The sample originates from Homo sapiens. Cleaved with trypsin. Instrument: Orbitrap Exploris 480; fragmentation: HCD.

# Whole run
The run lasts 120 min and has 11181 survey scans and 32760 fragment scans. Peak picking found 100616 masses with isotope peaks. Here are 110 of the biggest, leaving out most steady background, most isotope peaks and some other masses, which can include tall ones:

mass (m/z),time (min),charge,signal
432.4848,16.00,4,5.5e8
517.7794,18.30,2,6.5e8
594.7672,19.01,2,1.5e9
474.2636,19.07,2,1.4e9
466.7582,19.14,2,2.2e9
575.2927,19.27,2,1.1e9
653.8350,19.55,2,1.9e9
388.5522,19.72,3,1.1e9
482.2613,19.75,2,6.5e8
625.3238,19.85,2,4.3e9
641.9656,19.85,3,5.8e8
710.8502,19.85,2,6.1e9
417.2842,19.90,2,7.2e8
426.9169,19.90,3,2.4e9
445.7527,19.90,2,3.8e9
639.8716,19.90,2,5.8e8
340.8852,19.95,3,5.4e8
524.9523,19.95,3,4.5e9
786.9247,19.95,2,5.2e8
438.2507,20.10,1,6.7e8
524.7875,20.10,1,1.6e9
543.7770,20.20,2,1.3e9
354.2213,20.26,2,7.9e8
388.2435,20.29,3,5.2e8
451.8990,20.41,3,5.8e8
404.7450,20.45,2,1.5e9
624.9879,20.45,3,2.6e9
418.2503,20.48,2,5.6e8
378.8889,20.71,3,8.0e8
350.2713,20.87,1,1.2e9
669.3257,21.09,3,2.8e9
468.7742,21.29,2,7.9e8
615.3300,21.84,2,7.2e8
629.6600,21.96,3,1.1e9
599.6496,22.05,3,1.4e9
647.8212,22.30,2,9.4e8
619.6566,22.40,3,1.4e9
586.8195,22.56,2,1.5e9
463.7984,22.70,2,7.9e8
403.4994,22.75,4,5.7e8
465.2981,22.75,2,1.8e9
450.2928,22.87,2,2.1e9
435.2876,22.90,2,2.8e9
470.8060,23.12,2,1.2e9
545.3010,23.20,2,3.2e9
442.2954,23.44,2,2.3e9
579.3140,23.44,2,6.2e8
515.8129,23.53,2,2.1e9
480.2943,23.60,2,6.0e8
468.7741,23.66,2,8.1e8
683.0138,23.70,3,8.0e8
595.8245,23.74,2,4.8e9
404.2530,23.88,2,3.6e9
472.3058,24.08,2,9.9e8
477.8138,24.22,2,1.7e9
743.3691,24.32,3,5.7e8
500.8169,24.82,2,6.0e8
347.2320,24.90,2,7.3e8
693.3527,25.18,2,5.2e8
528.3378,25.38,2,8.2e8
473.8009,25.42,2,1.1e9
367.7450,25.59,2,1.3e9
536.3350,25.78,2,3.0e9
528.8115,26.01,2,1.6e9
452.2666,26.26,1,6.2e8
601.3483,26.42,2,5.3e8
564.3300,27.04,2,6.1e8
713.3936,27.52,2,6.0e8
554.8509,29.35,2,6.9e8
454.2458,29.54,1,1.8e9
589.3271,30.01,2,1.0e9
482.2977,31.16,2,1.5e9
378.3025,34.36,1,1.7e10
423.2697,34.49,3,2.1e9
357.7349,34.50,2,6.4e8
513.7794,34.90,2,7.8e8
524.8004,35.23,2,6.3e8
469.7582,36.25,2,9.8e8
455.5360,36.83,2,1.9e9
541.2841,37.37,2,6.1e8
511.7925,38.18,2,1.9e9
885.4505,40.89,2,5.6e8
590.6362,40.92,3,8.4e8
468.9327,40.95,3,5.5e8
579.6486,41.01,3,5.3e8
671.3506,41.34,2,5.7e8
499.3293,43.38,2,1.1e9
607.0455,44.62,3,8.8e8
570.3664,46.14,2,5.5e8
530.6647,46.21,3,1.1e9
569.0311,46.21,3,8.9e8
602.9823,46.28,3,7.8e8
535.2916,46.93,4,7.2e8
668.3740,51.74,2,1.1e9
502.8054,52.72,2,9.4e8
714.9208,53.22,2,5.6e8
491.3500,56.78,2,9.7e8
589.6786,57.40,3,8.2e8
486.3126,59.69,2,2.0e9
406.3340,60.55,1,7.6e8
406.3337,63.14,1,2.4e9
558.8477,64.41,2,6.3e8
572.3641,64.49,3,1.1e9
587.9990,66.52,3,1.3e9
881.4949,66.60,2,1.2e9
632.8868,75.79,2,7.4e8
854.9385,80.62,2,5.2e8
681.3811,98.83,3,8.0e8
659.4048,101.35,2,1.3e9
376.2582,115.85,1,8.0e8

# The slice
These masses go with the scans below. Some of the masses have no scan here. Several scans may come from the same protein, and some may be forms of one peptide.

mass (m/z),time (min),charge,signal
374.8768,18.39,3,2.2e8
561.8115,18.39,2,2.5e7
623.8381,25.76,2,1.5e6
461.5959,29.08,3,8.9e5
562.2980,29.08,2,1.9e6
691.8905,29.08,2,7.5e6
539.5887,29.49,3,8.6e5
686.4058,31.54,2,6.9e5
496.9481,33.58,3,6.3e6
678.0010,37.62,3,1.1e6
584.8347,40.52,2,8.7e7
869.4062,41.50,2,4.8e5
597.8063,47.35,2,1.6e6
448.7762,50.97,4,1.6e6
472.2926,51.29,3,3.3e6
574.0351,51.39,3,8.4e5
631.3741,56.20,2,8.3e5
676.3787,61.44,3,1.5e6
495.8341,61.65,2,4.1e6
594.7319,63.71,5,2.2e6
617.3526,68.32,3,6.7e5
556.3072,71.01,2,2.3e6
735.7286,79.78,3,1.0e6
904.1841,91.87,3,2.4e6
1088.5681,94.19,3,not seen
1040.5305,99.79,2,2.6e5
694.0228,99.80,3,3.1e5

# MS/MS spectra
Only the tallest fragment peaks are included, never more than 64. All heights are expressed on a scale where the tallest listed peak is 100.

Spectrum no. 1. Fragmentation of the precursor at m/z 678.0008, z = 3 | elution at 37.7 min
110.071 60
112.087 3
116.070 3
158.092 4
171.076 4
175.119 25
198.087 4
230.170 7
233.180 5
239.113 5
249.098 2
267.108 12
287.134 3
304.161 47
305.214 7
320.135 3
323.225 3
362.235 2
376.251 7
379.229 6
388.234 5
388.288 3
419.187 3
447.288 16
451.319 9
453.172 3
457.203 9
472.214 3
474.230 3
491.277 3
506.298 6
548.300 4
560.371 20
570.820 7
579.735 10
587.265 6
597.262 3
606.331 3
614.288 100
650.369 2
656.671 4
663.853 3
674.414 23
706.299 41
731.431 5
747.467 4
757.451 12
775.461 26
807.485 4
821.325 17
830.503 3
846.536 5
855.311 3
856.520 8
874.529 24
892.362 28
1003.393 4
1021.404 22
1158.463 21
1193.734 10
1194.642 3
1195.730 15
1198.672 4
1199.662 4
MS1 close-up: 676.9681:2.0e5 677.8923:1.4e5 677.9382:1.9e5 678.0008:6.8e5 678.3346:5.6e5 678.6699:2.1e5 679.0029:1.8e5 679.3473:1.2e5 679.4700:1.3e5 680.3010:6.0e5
Marked peaks: 110.071 = Imm-H; 304.161 = y2; 706.299 = y6; 892.362 = y8; 775.461 = b5; 175.119 = y1; 874.529 = b6; 674.414 = b4; 1021.404 = y9; 1158.463 = y10; 560.371 = b3; 821.325 = y7; 447.288 = b2; 267.108 = internal-HE; 757.451 = b5-H2O; 579.735 = y10++; 856.520 = b6-H2O; 570.820 = b8++; 305.214 = cleaved tag; 376.251 = b1; 506.298 = b7++; 239.113 = internal-HE-CO; 846.536 = a6; 747.467 = a5; 158.092 = y1-NH3; 1003.393 = y9-H2O; 419.187 = y3; 1194.642 = b9-NH3; 112.087 = Imm-R-NH3; 663.853 = b10++; 453.172 = internal-HEAN[Deamidated]; 606.331 = b9++; 287.134 = y2-NH3; 249.098 = internal-HE-H2O
Proposed sequence: [TMTpro]-AALNTVHEAN[Deamidated]GTEDER, very high
Protein: LIM and senescent cell antigen-like-containing domain protein 3 (LIMS3, P0CW19)

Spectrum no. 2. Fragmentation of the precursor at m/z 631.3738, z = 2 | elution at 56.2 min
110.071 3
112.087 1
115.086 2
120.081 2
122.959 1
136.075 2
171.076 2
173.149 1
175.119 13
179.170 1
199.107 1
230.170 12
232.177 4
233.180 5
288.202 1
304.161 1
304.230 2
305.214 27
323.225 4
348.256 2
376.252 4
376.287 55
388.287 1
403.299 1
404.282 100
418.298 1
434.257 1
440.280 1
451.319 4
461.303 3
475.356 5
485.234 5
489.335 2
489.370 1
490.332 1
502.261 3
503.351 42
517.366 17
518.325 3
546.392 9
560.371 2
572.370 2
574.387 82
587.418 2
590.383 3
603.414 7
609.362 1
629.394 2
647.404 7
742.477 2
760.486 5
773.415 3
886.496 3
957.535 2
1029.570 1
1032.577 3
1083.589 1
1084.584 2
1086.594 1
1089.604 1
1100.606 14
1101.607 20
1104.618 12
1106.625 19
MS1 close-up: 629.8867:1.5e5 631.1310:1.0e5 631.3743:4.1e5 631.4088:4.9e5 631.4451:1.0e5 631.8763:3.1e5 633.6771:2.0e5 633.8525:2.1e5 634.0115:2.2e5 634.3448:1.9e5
Marked peaks: 305.214 = cleaved tag; 175.119 = y1; 647.404 = b4; 485.234 = y4-NH3; 760.486 = b5; 376.252 = b1; 502.261 = y4; 886.496 = y8; 773.415 = y7; 489.335 = b2; 629.394 = b4-H2O; 742.477 = b5-H2O; 348.256 = a1; 560.371 = b3; 112.087 = Imm-R-NH3; 304.161 = y2
Proposed sequence: [TMTpro]-AIASIPTER, high
Protein: Integrin alpha-2 (ITGA2, P17301)

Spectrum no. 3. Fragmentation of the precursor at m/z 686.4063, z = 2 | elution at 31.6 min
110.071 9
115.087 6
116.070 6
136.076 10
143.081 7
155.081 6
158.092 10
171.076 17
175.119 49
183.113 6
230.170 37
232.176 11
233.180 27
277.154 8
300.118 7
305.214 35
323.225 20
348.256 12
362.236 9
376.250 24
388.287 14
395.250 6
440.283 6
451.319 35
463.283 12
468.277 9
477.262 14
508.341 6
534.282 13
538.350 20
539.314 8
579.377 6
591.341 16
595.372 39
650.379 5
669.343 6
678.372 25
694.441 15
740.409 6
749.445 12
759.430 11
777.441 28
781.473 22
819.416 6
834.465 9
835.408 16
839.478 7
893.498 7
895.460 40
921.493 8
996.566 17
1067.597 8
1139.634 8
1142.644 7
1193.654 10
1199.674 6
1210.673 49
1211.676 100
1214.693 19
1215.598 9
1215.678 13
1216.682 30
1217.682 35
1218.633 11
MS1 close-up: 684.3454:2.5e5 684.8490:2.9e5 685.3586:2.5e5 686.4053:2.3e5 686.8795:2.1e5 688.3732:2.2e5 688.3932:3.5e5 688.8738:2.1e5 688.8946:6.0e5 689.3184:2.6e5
Marked peaks: 595.372 = y3; 305.214 = cleaved tag; 451.319 = y1; 777.441 = b5; 678.372 = b4; 376.250 = b1; 781.473 = y5; 538.350 = y2; 996.566 = y7; 591.341 = b3; 694.441 = y4; 749.445 = a5; 348.256 = a1; 759.430 = b5-H2O; 834.465 = b6; 921.493 = b7; 893.498 = a7; 650.379 = a4
Proposed sequence: [TMTpro]-ATNSVGSK[TMTpro], very high
Protein: Titin (TTN, Q8WZ42)

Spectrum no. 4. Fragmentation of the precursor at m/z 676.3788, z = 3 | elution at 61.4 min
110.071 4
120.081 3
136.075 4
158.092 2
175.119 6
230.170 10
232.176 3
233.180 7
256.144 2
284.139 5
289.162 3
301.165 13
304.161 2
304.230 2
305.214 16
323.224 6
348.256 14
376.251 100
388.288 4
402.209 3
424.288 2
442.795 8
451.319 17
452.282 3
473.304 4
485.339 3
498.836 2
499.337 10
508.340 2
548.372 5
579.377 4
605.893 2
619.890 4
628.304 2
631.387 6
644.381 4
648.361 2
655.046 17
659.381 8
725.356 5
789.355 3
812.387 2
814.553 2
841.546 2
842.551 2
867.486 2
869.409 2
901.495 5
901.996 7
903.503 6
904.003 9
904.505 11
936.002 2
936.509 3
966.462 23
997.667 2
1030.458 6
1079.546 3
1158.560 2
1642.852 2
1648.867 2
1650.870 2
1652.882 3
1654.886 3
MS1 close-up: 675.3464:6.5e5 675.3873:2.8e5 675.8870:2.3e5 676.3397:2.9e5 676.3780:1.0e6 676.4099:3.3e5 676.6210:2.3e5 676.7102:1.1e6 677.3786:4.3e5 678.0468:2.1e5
Marked peaks: 966.462 = y10-CH4SO; 655.046 = p-CH4SO+++; 305.214 = cleaved tag; 499.337 = b3++; 442.795 = b2++; 175.119 = y1; 1030.458 = y10; 725.356 = y7-CH4SO; 619.890 = b6++; 120.081 = Imm-F; 1079.546 = y11-CH4SO; 402.209 = y4-CH4SO; 452.282 = b1; 789.355 = y7; 869.409 = y9-CH4SO; 628.304 = y6-CH4SO; 158.092 = y1-NH3; 424.288 = a1; 812.387 = y8-CH4SO; 997.667 = b3
Proposed sequence: [TMTpro]-FK[TMTpro]IPGSPPESM[Oxidation]GR, high
Protein: Rab GDP dissociation inhibitor beta (GDI2, P50395)

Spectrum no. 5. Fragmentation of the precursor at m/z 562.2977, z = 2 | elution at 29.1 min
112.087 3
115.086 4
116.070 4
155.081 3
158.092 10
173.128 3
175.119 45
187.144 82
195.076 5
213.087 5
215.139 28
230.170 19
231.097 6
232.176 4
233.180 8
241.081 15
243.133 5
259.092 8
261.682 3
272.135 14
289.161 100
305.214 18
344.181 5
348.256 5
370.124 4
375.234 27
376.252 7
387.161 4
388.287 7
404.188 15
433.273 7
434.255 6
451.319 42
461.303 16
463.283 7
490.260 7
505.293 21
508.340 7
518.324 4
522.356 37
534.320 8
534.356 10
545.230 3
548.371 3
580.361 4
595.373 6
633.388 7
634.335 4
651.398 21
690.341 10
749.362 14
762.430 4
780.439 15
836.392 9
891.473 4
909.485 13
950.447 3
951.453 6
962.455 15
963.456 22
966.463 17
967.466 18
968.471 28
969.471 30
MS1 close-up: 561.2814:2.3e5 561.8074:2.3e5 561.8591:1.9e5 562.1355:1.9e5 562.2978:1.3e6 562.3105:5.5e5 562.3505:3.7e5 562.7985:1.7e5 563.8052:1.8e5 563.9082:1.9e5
Marked peaks: 175.119 = y1; 375.234 = y3; 505.293 = b2; 305.214 = cleaved tag; 749.362 = b4; 158.092 = y1-NH3; 690.341 = y6; 836.392 = b5; 490.260 = y4; 434.255 = b1; 634.335 = b3; 112.087 = Imm-R-NH3
Proposed sequence: [TMTpro]-EAEDSLR, very high
Protein: Asparagine--tRNA ligase, cytoplasmic (NARS1, O43776)

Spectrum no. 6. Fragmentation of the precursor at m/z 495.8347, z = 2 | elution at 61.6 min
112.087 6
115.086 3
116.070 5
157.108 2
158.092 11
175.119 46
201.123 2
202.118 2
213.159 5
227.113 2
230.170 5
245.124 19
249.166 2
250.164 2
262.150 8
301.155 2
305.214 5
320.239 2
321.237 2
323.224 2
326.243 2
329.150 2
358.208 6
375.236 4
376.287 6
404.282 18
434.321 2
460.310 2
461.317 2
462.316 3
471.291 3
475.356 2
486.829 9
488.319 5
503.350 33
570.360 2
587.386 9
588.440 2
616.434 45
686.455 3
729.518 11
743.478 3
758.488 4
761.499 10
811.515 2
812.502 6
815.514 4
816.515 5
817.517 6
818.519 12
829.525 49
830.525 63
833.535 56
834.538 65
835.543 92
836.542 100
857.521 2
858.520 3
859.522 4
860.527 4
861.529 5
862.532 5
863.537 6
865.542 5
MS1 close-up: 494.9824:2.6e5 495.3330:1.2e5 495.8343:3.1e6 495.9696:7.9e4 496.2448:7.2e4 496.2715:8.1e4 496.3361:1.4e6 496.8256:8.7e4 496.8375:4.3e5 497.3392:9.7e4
Marked peaks: none
Proposed sequence: none found

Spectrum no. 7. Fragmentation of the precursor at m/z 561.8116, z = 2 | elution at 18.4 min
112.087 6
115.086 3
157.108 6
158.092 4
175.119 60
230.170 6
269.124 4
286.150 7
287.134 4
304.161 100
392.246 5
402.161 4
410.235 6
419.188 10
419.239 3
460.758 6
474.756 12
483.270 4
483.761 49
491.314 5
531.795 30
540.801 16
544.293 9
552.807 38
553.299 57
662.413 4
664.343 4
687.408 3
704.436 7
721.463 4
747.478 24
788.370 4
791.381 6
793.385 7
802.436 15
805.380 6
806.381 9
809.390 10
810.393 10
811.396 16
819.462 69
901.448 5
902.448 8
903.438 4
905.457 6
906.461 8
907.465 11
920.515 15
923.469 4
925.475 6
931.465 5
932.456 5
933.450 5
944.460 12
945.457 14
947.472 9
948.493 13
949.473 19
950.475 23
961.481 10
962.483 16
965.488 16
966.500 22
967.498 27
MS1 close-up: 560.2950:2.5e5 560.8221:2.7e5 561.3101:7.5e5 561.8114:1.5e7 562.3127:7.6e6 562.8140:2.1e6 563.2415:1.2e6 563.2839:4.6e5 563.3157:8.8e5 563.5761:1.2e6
Marked peaks: 304.161 = y2; 819.462 = b5; 175.119 = y1; 553.299 = p-NH3++; 552.807 = p-H2O++; 802.436 = b5-NH3; 474.756 = b6++; 419.188 = y3; 704.436 = b4; 286.150 = y2-H2O; 157.108 = y1-H2O; 410.235 = b5++; 112.087 = Imm-R-NH3; 392.246 = b1; 491.314 = b2; 287.134 = y2-NH3; 402.161 = y3-NH3; 158.092 = y1-NH3; 687.408 = b4-NH3
Proposed sequence: [TMTpro]-SVGRDER, very high
Protein: Protein-glutamine gamma-glutamyltransferase 2 (TGM2, P21980)

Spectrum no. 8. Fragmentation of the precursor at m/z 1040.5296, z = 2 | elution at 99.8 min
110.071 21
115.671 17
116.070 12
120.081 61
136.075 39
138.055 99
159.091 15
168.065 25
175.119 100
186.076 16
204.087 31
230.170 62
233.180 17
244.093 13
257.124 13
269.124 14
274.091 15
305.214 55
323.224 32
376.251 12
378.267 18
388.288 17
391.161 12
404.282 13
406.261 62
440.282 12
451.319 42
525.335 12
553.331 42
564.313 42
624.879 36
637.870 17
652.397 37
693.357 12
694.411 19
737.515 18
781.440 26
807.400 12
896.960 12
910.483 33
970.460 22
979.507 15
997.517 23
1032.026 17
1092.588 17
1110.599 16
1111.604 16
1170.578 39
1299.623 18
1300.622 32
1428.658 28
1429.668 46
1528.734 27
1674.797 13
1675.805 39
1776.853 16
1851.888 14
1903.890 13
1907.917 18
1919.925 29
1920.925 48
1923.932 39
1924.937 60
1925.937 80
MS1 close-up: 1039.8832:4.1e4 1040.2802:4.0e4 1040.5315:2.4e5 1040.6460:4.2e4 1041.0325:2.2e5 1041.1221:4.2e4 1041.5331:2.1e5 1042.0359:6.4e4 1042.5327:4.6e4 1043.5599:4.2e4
Marked peaks: 175.119 = y1; 406.261 = b1; 120.081 = Imm-F; 305.214 = cleaved tag; 1429.668 = y11 isotope; 564.313 = y4; 553.331 = b2; 136.075 = Imm-Y; 1170.578 = y9; 652.397 = b3; 910.483 = b5; 1428.658 = y11; 781.440 = b4; 997.517 = b6; 970.460 = y7; 1299.623 = y10; 378.267 = a1; 1032.026 = p-NH3++; 1092.588 = b7-H2O; 1111.604 = b7 isotope; 1110.599 = b7; 979.507 = b6-H2O; 1674.797 = y13; 807.400 = y6; 693.357 = y5; 525.335 = a2; 391.161 = internal-NEF
Proposed sequence: [TMTpro]-TFVEESIYNEFLER, very high
Protein: Aldehyde dehydrogenase X, mitochondrial (ALDH1B1, P30837)

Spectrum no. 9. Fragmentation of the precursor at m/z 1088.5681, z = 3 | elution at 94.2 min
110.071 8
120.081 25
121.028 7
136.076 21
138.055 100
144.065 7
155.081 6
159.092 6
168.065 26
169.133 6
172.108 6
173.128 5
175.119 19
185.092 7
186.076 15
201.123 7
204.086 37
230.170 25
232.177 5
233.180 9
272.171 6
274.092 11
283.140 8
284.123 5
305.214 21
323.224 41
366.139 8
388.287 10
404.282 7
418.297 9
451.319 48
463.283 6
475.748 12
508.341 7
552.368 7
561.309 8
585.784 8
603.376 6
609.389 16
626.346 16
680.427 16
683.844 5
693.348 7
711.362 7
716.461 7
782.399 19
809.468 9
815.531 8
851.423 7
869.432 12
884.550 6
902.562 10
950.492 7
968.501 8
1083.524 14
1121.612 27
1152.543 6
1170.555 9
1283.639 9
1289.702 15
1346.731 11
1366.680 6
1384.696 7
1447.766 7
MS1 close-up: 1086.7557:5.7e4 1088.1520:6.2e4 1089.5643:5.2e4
Marked peaks: 451.319 = y1; 1121.612 = y8; 120.081 = Imm-F; 305.214 = cleaved tag; 136.076 = Imm-Y; 782.399 = b4; 680.427 = y4; 609.389 = y3; 1289.702 = y10; 1083.524 = b7; 869.432 = b5; 1346.731 = y11; 1170.555 = b8; 809.468 = y5; 1283.639 = b9; 561.309 = y8++; 968.501 = b6; 851.423 = b5-H2O; 552.368 = y2; 711.362 = b3; 1384.696 = b10; 1447.766 = y12; 693.348 = b3-H2O; 950.492 = b6-H2O; 1366.680 = b10-H2O; 1152.543 = b8-H2O
Proposed sequence: [TMTpro]-NYEASVDSLTFSVVTGPAPSQEAGTK[TMTpro], very high
Protein: Protein-glutamine gamma-glutamyltransferase 2 (TGM2, P21980)

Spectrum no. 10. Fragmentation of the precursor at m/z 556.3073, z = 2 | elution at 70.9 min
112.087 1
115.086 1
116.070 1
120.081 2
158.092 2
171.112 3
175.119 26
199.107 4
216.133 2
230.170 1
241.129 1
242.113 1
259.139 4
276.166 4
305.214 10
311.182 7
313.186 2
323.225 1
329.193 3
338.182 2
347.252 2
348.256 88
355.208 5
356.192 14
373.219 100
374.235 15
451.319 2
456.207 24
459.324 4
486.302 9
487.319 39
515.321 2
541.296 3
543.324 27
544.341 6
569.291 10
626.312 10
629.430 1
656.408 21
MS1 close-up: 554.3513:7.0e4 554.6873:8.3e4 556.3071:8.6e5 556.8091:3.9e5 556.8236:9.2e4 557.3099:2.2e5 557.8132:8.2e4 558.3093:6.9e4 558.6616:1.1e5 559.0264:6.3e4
Marked peaks: 373.219 = y3; 543.324 = y5; 175.119 = y1; 456.207 = b1; 656.408 = y6; 356.192 = y3-NH3; 305.214 = cleaved tag; 569.291 = b2; 626.312 = b3; 486.302 = y4; 355.208 = y3-H2O; 259.139 = y2-NH3; 199.107 = internal-PT; 276.166 = y2; 541.296 = a2; 171.112 = internal-LG; 158.092 = y1-NH3; 112.087 = Imm-R-NH3
Proposed sequence: [TMTpro]-C[Trioxidation]LGIPTR, high
Protein: Protein-glutamine gamma-glutamyltransferase 2 (TGM2, P21980) (or a close relative)

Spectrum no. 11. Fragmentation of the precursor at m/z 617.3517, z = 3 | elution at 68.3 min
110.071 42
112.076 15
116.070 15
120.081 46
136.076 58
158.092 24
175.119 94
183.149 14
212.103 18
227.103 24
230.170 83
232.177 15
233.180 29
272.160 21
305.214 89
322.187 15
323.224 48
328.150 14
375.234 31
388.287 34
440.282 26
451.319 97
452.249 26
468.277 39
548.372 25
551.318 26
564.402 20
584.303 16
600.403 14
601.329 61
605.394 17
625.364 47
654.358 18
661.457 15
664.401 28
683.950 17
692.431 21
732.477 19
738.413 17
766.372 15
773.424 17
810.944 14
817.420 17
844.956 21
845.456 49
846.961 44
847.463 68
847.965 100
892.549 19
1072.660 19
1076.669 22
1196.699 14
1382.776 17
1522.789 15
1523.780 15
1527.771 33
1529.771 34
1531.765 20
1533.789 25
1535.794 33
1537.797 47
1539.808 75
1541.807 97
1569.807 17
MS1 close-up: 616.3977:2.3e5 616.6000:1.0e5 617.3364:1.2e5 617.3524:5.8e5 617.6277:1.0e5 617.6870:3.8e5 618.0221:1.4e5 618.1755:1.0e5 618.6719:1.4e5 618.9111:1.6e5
Marked peaks: 175.119 = y1; 305.214 = cleaved tag; 601.329 = y5; 136.076 = Imm-Y; 625.364 = b4++; 468.277 = b1; 375.234 = y3; 440.282 = a1; 158.092 = y1-NH3; 654.358 = b2; 738.413 = b6++; 817.420 = b3; 1382.776 = y8; 584.303 = y5-NH3; 1196.699 = y7
Proposed sequence: [TMTpro]-YWYK[TMTpro]PEISR, very high
Protein: Tensin-1 (TNS1, Q9HBL0)

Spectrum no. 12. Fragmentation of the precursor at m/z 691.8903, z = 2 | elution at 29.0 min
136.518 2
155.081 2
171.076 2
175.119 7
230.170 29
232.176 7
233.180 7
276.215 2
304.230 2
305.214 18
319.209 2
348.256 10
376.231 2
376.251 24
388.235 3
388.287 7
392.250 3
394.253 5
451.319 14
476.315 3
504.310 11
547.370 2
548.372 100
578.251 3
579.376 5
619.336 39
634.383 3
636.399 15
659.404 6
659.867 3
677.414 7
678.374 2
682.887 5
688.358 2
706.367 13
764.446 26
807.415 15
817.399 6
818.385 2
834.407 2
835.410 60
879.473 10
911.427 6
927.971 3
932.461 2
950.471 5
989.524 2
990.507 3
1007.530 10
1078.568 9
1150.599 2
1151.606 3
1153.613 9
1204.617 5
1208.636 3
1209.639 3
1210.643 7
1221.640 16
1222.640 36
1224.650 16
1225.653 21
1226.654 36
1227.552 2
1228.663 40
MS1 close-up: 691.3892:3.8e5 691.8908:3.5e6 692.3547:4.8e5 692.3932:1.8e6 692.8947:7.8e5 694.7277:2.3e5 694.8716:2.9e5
Marked peaks: 548.372 = y2; 835.410 = b5; 619.336 = b3; 764.446 = y4; 376.251 = b1; 305.214 = cleaved tag; 807.415 = a5; 451.319 = y1; 706.367 = b4; 504.310 = b2; 1007.530 = y6; 879.473 = y5; 348.256 = a1; 677.414 = y3; 659.404 = y3-H2O; 817.399 = b5-H2O; 682.887 = p-H2O++; 476.315 = a2; 990.507 = y6-NH3; 678.374 = a4; 989.524 = y6-H2O; 688.358 = b4-H2O; 818.385 = b5-NH3; 932.461 = b6
Proposed sequence: [TMTpro]-AQDSEPK[TMTpro], very high
Protein: Tensin-1 (TNS1, Q9HBL0)

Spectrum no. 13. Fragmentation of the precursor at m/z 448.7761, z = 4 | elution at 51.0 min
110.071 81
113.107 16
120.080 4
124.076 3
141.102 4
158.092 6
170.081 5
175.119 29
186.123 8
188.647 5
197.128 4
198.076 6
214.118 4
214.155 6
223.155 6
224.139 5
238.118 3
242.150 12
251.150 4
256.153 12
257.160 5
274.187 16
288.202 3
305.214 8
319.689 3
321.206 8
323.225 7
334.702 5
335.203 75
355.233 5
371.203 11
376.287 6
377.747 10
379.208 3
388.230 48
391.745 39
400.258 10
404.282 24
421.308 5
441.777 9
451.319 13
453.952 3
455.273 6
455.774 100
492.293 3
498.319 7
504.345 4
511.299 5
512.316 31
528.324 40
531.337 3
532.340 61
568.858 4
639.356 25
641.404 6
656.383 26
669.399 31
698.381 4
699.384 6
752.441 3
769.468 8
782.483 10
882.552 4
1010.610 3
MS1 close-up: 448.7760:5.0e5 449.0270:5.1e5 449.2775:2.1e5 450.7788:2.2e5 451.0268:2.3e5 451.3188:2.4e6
Marked peaks: none
Proposed sequence: unidentified

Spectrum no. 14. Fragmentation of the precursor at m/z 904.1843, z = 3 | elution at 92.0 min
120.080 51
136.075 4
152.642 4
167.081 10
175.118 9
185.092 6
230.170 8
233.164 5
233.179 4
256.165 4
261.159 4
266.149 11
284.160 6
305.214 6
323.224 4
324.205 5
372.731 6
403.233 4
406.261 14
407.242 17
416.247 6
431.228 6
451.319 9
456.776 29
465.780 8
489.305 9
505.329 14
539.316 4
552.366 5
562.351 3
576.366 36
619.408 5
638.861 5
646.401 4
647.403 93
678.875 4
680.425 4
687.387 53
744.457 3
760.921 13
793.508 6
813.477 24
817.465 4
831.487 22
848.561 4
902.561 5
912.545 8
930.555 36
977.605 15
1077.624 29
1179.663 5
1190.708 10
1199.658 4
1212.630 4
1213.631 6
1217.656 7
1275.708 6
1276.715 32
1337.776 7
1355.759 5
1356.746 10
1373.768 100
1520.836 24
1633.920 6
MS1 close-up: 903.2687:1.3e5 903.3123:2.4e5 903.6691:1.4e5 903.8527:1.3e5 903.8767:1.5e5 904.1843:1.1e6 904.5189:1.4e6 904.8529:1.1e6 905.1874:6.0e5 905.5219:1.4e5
Marked peaks: none
Proposed sequence: unknown

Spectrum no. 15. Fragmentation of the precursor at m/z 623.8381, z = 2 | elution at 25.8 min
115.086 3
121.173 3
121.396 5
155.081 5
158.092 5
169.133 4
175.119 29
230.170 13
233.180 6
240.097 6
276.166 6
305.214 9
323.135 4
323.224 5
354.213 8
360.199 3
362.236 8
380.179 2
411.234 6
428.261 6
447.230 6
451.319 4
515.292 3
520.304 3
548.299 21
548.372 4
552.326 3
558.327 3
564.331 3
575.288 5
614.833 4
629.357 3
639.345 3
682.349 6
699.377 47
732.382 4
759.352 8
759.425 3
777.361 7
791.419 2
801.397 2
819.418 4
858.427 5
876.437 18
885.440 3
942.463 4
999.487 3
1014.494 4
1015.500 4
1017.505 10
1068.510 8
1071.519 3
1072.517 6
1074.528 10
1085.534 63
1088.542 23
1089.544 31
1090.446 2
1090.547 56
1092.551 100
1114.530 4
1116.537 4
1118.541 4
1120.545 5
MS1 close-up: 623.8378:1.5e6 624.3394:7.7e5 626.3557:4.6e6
Marked peaks: 699.377 = y7; 175.119 = y1; 548.299 = b3; 876.437 = b7; 305.214 = cleaved tag; 362.236 = b1; 354.213 = y3-NH3; 428.261 = y4; 411.234 = y4-NH3; 682.349 = y7-NH3; 158.092 = y1-NH3; 858.427 = b7-H2O; 819.418 = b6; 614.833 = p-H2O++; 732.382 = b5; 885.440 = y9; 520.304 = a3; 515.292 = y5; 801.397 = b6-H2O; 791.419 = a6
Proposed sequence: [TMTpro]-GGEPSSGPVR, very high
Protein: Cytokine receptor-like factor 1 (CRLF1, O75462)

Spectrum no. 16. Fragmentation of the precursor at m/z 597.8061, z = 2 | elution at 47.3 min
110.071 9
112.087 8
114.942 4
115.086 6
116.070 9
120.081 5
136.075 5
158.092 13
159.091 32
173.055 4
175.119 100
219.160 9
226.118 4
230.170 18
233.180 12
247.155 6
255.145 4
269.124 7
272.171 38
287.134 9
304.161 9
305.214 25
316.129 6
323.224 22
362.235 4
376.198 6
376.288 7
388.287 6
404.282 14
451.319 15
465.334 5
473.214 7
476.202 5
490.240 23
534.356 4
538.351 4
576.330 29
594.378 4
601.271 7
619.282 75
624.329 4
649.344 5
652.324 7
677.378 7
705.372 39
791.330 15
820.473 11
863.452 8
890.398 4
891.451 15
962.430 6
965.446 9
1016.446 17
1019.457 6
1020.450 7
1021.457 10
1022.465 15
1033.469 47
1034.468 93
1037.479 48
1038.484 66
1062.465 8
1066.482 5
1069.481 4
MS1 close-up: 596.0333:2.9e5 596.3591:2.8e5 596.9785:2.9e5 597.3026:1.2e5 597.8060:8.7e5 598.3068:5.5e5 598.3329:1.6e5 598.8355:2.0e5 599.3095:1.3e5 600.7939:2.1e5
Marked peaks: 175.119 = y1; 619.282 = y4; 705.372 = b4; 159.091 = Imm-W; 576.330 = b3; 305.214 = cleaved tag; 490.240 = y3; 791.330 = y6; 891.451 = b5; 404.282 = b1; 158.092 = y1-NH3; 287.134 = y2-NH3; 304.161 = y2; 863.452 = a5; 112.087 = Imm-R-NH3; 601.271 = y4-H2O; 376.288 = a1; 473.214 = y3-NH3; 677.378 = a4
Proposed sequence: [TMTpro]-VGDEWER, moderate

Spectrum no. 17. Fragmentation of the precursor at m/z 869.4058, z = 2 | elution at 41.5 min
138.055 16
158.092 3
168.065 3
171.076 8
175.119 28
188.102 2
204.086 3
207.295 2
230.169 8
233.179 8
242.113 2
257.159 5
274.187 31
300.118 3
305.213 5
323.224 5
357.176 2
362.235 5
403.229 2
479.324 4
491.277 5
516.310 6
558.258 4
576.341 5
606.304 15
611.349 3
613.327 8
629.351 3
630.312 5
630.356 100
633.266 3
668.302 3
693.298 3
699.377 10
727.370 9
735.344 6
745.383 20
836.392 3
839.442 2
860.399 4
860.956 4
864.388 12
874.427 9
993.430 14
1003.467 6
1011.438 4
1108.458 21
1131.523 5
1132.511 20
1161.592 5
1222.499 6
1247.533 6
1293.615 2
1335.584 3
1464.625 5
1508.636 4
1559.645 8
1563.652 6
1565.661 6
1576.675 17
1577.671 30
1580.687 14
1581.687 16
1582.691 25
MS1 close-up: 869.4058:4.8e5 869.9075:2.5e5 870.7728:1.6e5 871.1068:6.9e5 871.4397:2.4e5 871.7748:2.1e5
Marked peaks: 630.356 = y5; 274.187 = y2; 175.119 = y1; 1108.458 = b7; 745.383 = y6; 1132.511 = y9; 606.304 = b3; 993.430 = b6; 864.388 = b5; 727.370 = y6-H2O; 874.427 = y7; 613.327 = y5-NH3; 1003.467 = y8; 1222.499 = b8; 516.310 = y4; 1247.533 = y10; 735.344 = b4; 257.159 = y2-NH3; 362.235 = b1; 305.213 = cleaved tag; 491.277 = b2; 1464.625 = b10; 860.399 = p-H2O++; 1335.584 = b9; 836.392 = a5; 158.092 = y1-NH3; 403.229 = y3; 357.176 = internal-NLE
Proposed sequence: [TMTpro]-GEDEEEN[Deamidated]NLEVR, very high
Protein: Dolichyl-diphosphooligosaccharide--protein glycosyltransferase subunit 1 (RPN1, P04843)

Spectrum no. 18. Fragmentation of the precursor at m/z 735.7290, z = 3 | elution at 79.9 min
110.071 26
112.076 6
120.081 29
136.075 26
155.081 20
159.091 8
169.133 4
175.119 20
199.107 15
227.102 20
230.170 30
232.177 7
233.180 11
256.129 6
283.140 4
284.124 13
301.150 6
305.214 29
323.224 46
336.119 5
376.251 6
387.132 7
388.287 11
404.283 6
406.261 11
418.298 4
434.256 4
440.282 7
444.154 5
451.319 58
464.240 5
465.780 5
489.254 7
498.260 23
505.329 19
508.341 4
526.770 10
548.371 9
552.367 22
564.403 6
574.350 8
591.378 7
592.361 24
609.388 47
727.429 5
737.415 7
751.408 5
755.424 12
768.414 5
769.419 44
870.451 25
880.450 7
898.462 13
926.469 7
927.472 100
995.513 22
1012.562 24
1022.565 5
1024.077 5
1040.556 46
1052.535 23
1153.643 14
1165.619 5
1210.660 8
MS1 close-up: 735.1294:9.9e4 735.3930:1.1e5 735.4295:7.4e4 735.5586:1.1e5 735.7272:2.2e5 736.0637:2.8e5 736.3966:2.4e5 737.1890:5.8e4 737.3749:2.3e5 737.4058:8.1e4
Marked peaks: 927.472 = b6; 451.319 = y1; 609.388 = y3; 1040.556 = b7; 769.419 = y4; 305.214 = cleaved tag; 136.075 = Imm-Y; 870.451 = b5; 592.361 = b3; 1012.562 = a7; 498.260 = y6++; 1052.535 = y7; 995.513 = y6; 552.367 = y2; 227.102 = internal-PE; 155.081 = internal-GP; 505.329 = b2; 199.107 = internal-PE-CO; 1153.643 = b8; 284.124 = internal-GPE; 898.462 = y5; 755.424 = b4; 406.261 = b1; 526.770 = y7++; 1210.660 = b9; 574.350 = b3-H2O; 591.378 = y3-H2O; 387.132 = internal-PEC[Carbamidomethyl]; 880.450 = y5-H2O; 737.415 = b4-H2O; 489.254 = y6-H2O++; 444.154 = internal-GPEC[Carbamidomethyl]; 336.119 = internal-YN[Deamidated]G; 727.429 = a4; 751.408 = y4-H2O; 1165.619 = y8
Proposed sequence: [TMTpro]-TVSYN[Deamidated]GILGPEC[Carbamidomethyl]GTK[TMTpro], very high
Protein: Protein-glutamine gamma-glutamyltransferase 2 (TGM2, P21980)

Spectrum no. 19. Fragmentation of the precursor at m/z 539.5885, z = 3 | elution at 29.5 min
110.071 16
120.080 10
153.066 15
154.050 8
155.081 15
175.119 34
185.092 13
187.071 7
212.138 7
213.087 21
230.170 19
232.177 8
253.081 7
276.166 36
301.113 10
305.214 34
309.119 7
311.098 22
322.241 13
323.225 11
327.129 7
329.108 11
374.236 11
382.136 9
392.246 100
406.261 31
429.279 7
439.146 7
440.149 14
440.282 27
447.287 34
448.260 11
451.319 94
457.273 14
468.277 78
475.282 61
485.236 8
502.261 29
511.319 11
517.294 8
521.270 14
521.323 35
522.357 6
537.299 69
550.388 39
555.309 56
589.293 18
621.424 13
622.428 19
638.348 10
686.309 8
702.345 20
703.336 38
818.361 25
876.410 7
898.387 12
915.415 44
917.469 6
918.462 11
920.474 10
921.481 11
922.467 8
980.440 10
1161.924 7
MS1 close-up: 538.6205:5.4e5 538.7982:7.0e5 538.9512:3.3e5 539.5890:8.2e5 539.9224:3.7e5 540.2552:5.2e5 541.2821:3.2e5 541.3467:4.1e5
Marked peaks: 468.277 = b1; 537.299 = b2-H2O; 555.309 = b2; 915.415 = y8; 703.336 = y6; 276.166 = y2; 175.119 = y1; 305.214 = cleaved tag; 502.261 = y4; 440.282 = a1; 818.361 = y7; 702.345 = b3; 589.293 = y5; 898.387 = y8-NH3; 638.348 = b3-CH4SO; 485.236 = y4-NH3; 686.309 = y6-NH3; 327.129 = internal-PDN
Proposed sequence: [TMTpro]-YSM[Oxidation]PDNSPETR, very high
Protein: Tensin-1 (TNS1, Q9HBL0)

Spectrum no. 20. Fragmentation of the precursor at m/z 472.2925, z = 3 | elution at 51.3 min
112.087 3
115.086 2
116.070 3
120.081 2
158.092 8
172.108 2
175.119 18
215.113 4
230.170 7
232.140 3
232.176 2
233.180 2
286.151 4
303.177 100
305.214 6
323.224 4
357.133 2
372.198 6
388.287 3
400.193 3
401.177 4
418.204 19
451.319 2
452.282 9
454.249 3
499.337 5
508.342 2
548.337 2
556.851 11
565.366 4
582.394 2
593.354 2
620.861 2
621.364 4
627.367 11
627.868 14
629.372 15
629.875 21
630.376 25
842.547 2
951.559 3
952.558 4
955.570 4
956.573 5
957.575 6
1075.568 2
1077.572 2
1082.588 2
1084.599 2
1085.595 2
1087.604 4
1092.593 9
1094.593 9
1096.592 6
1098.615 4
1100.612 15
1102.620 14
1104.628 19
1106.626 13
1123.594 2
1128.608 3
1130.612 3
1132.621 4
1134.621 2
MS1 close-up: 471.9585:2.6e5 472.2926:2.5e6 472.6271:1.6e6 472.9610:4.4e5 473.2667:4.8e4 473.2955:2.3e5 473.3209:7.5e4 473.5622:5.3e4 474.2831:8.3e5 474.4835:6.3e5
Marked peaks: 303.177 = y3; 418.204 = y4; 175.119 = y1; 556.851 = b4++; 452.282 = b1; 158.092 = y1-NH3; 305.214 = cleaved tag; 499.337 = b3++; 401.177 = y4-NH3; 565.366 = b2; 286.151 = y3-NH3; 215.113 = y2-NH3; 400.193 = y4-H2O; 112.087 = Imm-R-NH3; 232.140 = y2; 120.081 = Imm-F; 548.337 = b4-NH3++
Proposed sequence: [TMTpro]-FLK[TMTpro]N[Deamidated]AGR, very high
Protein: Protein-glutamine gamma-glutamyltransferase 2 (TGM2, P21980)

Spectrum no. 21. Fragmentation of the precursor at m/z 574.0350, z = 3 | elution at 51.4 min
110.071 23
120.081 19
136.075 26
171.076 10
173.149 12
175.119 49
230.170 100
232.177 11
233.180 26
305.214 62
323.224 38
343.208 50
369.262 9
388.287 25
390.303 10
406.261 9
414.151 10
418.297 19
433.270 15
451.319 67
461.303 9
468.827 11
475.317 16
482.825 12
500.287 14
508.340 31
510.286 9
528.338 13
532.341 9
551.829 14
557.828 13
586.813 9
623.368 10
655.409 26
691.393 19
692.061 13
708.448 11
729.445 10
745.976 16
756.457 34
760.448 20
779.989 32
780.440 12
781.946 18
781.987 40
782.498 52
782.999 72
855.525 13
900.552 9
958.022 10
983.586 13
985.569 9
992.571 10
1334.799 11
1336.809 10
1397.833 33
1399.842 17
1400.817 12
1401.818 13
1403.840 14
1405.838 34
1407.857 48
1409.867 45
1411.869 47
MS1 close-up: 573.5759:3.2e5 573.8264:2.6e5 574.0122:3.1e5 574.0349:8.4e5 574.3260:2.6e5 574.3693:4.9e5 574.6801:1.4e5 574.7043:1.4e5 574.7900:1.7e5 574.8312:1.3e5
Marked peaks: 451.319 = y1; 305.214 = cleaved tag; 756.457 = y4; 655.409 = y3; 120.081 = Imm-F; 983.586 = y6; 855.525 = y5; 482.825 = b3++; 369.262 = b1++
Proposed sequence: [TMTpro]-K[TMTpro]QVTGFK[TMTpro], high
Protein: Sorting nexin-18 (SNX18, Q96RF0)

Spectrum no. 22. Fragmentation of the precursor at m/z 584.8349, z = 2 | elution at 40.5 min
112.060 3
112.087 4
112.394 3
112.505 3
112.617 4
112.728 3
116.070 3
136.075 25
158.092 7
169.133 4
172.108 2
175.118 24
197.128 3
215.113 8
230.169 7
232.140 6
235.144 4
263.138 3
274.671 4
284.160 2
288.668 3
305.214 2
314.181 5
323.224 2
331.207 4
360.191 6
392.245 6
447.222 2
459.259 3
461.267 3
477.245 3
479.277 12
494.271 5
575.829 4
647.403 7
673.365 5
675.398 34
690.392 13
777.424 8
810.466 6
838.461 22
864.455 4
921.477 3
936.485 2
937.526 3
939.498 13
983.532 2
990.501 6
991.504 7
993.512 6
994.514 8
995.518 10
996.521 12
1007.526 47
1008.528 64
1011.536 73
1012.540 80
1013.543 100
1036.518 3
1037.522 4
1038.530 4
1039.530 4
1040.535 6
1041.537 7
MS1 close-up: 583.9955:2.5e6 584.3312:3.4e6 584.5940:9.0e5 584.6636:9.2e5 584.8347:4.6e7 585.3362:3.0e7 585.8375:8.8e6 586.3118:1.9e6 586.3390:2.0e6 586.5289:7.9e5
Marked peaks: 675.398 = b4; 136.075 = Imm-Y; 175.118 = y1; 838.461 = b5; 690.392 = y6; 479.277 = b2; 777.424 = y7; 215.113 = y2-NH3; 647.403 = a4; 158.092 = y1-NH3; 360.191 = internal-PVY; 392.245 = b1; 810.466 = a5; 232.140 = y2; 494.271 = y4; 673.365 = y6-NH3; 314.181 = y3-NH3; 112.087 = Imm-R-NH3; 575.829 = p-H2O++; 331.207 = y3; 937.526 = b6; 461.267 = b2-H2O; 477.245 = y4-NH3; 459.259 = internal-PVYV; 284.160 = internal-SPV; 447.222 = internal-SPVY; 305.214 = cleaved tag
Proposed sequence: [TMTpro]-SSPVYVGR, very high
Protein: Protein-glutamine gamma-glutamyltransferase 2 (TGM2, P21980)

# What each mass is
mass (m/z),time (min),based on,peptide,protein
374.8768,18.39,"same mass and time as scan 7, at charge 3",[TMTpro]-SVGRDER,TGM2
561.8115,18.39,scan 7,[TMTpro]-SVGRDER,TGM2
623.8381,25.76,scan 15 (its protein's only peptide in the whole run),[TMTpro]-GGEPSSGPVR,CRLF1 (rests on one peptide)
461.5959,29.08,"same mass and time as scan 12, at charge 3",[TMTpro]-AQDSEPK[TMTpro],TNS1
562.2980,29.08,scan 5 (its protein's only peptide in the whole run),[TMTpro]-EAEDSLR,NARS1 (rests on one peptide)
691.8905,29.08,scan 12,[TMTpro]-AQDSEPK[TMTpro],TNS1
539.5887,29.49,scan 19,[TMTpro]-YSM[Oxidation]PDNSPETR,TNS1
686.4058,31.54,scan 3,[TMTpro]-ATNSVGSK[TMTpro],TTN
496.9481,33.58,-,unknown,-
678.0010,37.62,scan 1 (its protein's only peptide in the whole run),[TMTpro]-AALNTVHEAN[Deamidated]GTEDER,LIMS3 (rests on one peptide)
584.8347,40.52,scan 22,[TMTpro]-SSPVYVGR,TGM2
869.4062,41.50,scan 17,[TMTpro]-GEDEEEN[Deamidated]NLEVR,RPN1
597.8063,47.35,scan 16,[TMTpro]-VGDEWER (uncertain),-
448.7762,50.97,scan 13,unknown,-
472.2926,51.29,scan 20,[TMTpro]-FLK[TMTpro]N[Deamidated]AGR,TGM2
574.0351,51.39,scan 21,[TMTpro]-K[TMTpro]QVTGFK[TMTpro],SNX18
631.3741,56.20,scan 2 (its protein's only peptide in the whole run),[TMTpro]-AIASIPTER,ITGA2 (rests on one peptide)
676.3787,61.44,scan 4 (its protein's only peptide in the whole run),[TMTpro]-FK[TMTpro]IPGSPPESM[Oxidation]GR,GDI2 (rests on one peptide)
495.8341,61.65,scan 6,unknown,-
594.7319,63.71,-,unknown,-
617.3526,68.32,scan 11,[TMTpro]-YWYK[TMTpro]PEISR,TNS1
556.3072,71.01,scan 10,[TMTpro]-C[Trioxidation]LGIPTR,TGM2 (or a close relative)
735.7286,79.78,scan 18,[TMTpro]-TVSYN[Deamidated]GILGPEC[Carbamidomethyl]GTK[TMTpro],TGM2
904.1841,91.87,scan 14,unknown,-
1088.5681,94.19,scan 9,[TMTpro]-NYEASVDSLTFSVVTGPAPSQEAGTK[TMTpro],TGM2
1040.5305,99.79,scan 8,[TMTpro]-TFVEESIYNEFLER,ALDH1B1
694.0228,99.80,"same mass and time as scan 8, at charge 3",[TMTpro]-TFVEESIYNEFLER,ALDH1B1

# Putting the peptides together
- Scans 7, 9, 10, 18, 20 and 22: 6 peptides of Protein-glutamine gamma-glutamyltransferase 2 (TGM2, P21980). These scans cover residues 49-74, 203-209, 215-222, 290-296, 430-436 and 513-527 of its 687 residues. 1 of the peptides could also come from a close relative.
- Scans 11, 12 and 19: 3 peptides of Tensin-1 (TNS1, Q9HBL0). These scans cover residues 1143-1149, 1544-1554 and 1566-1574 of its 1839 residues.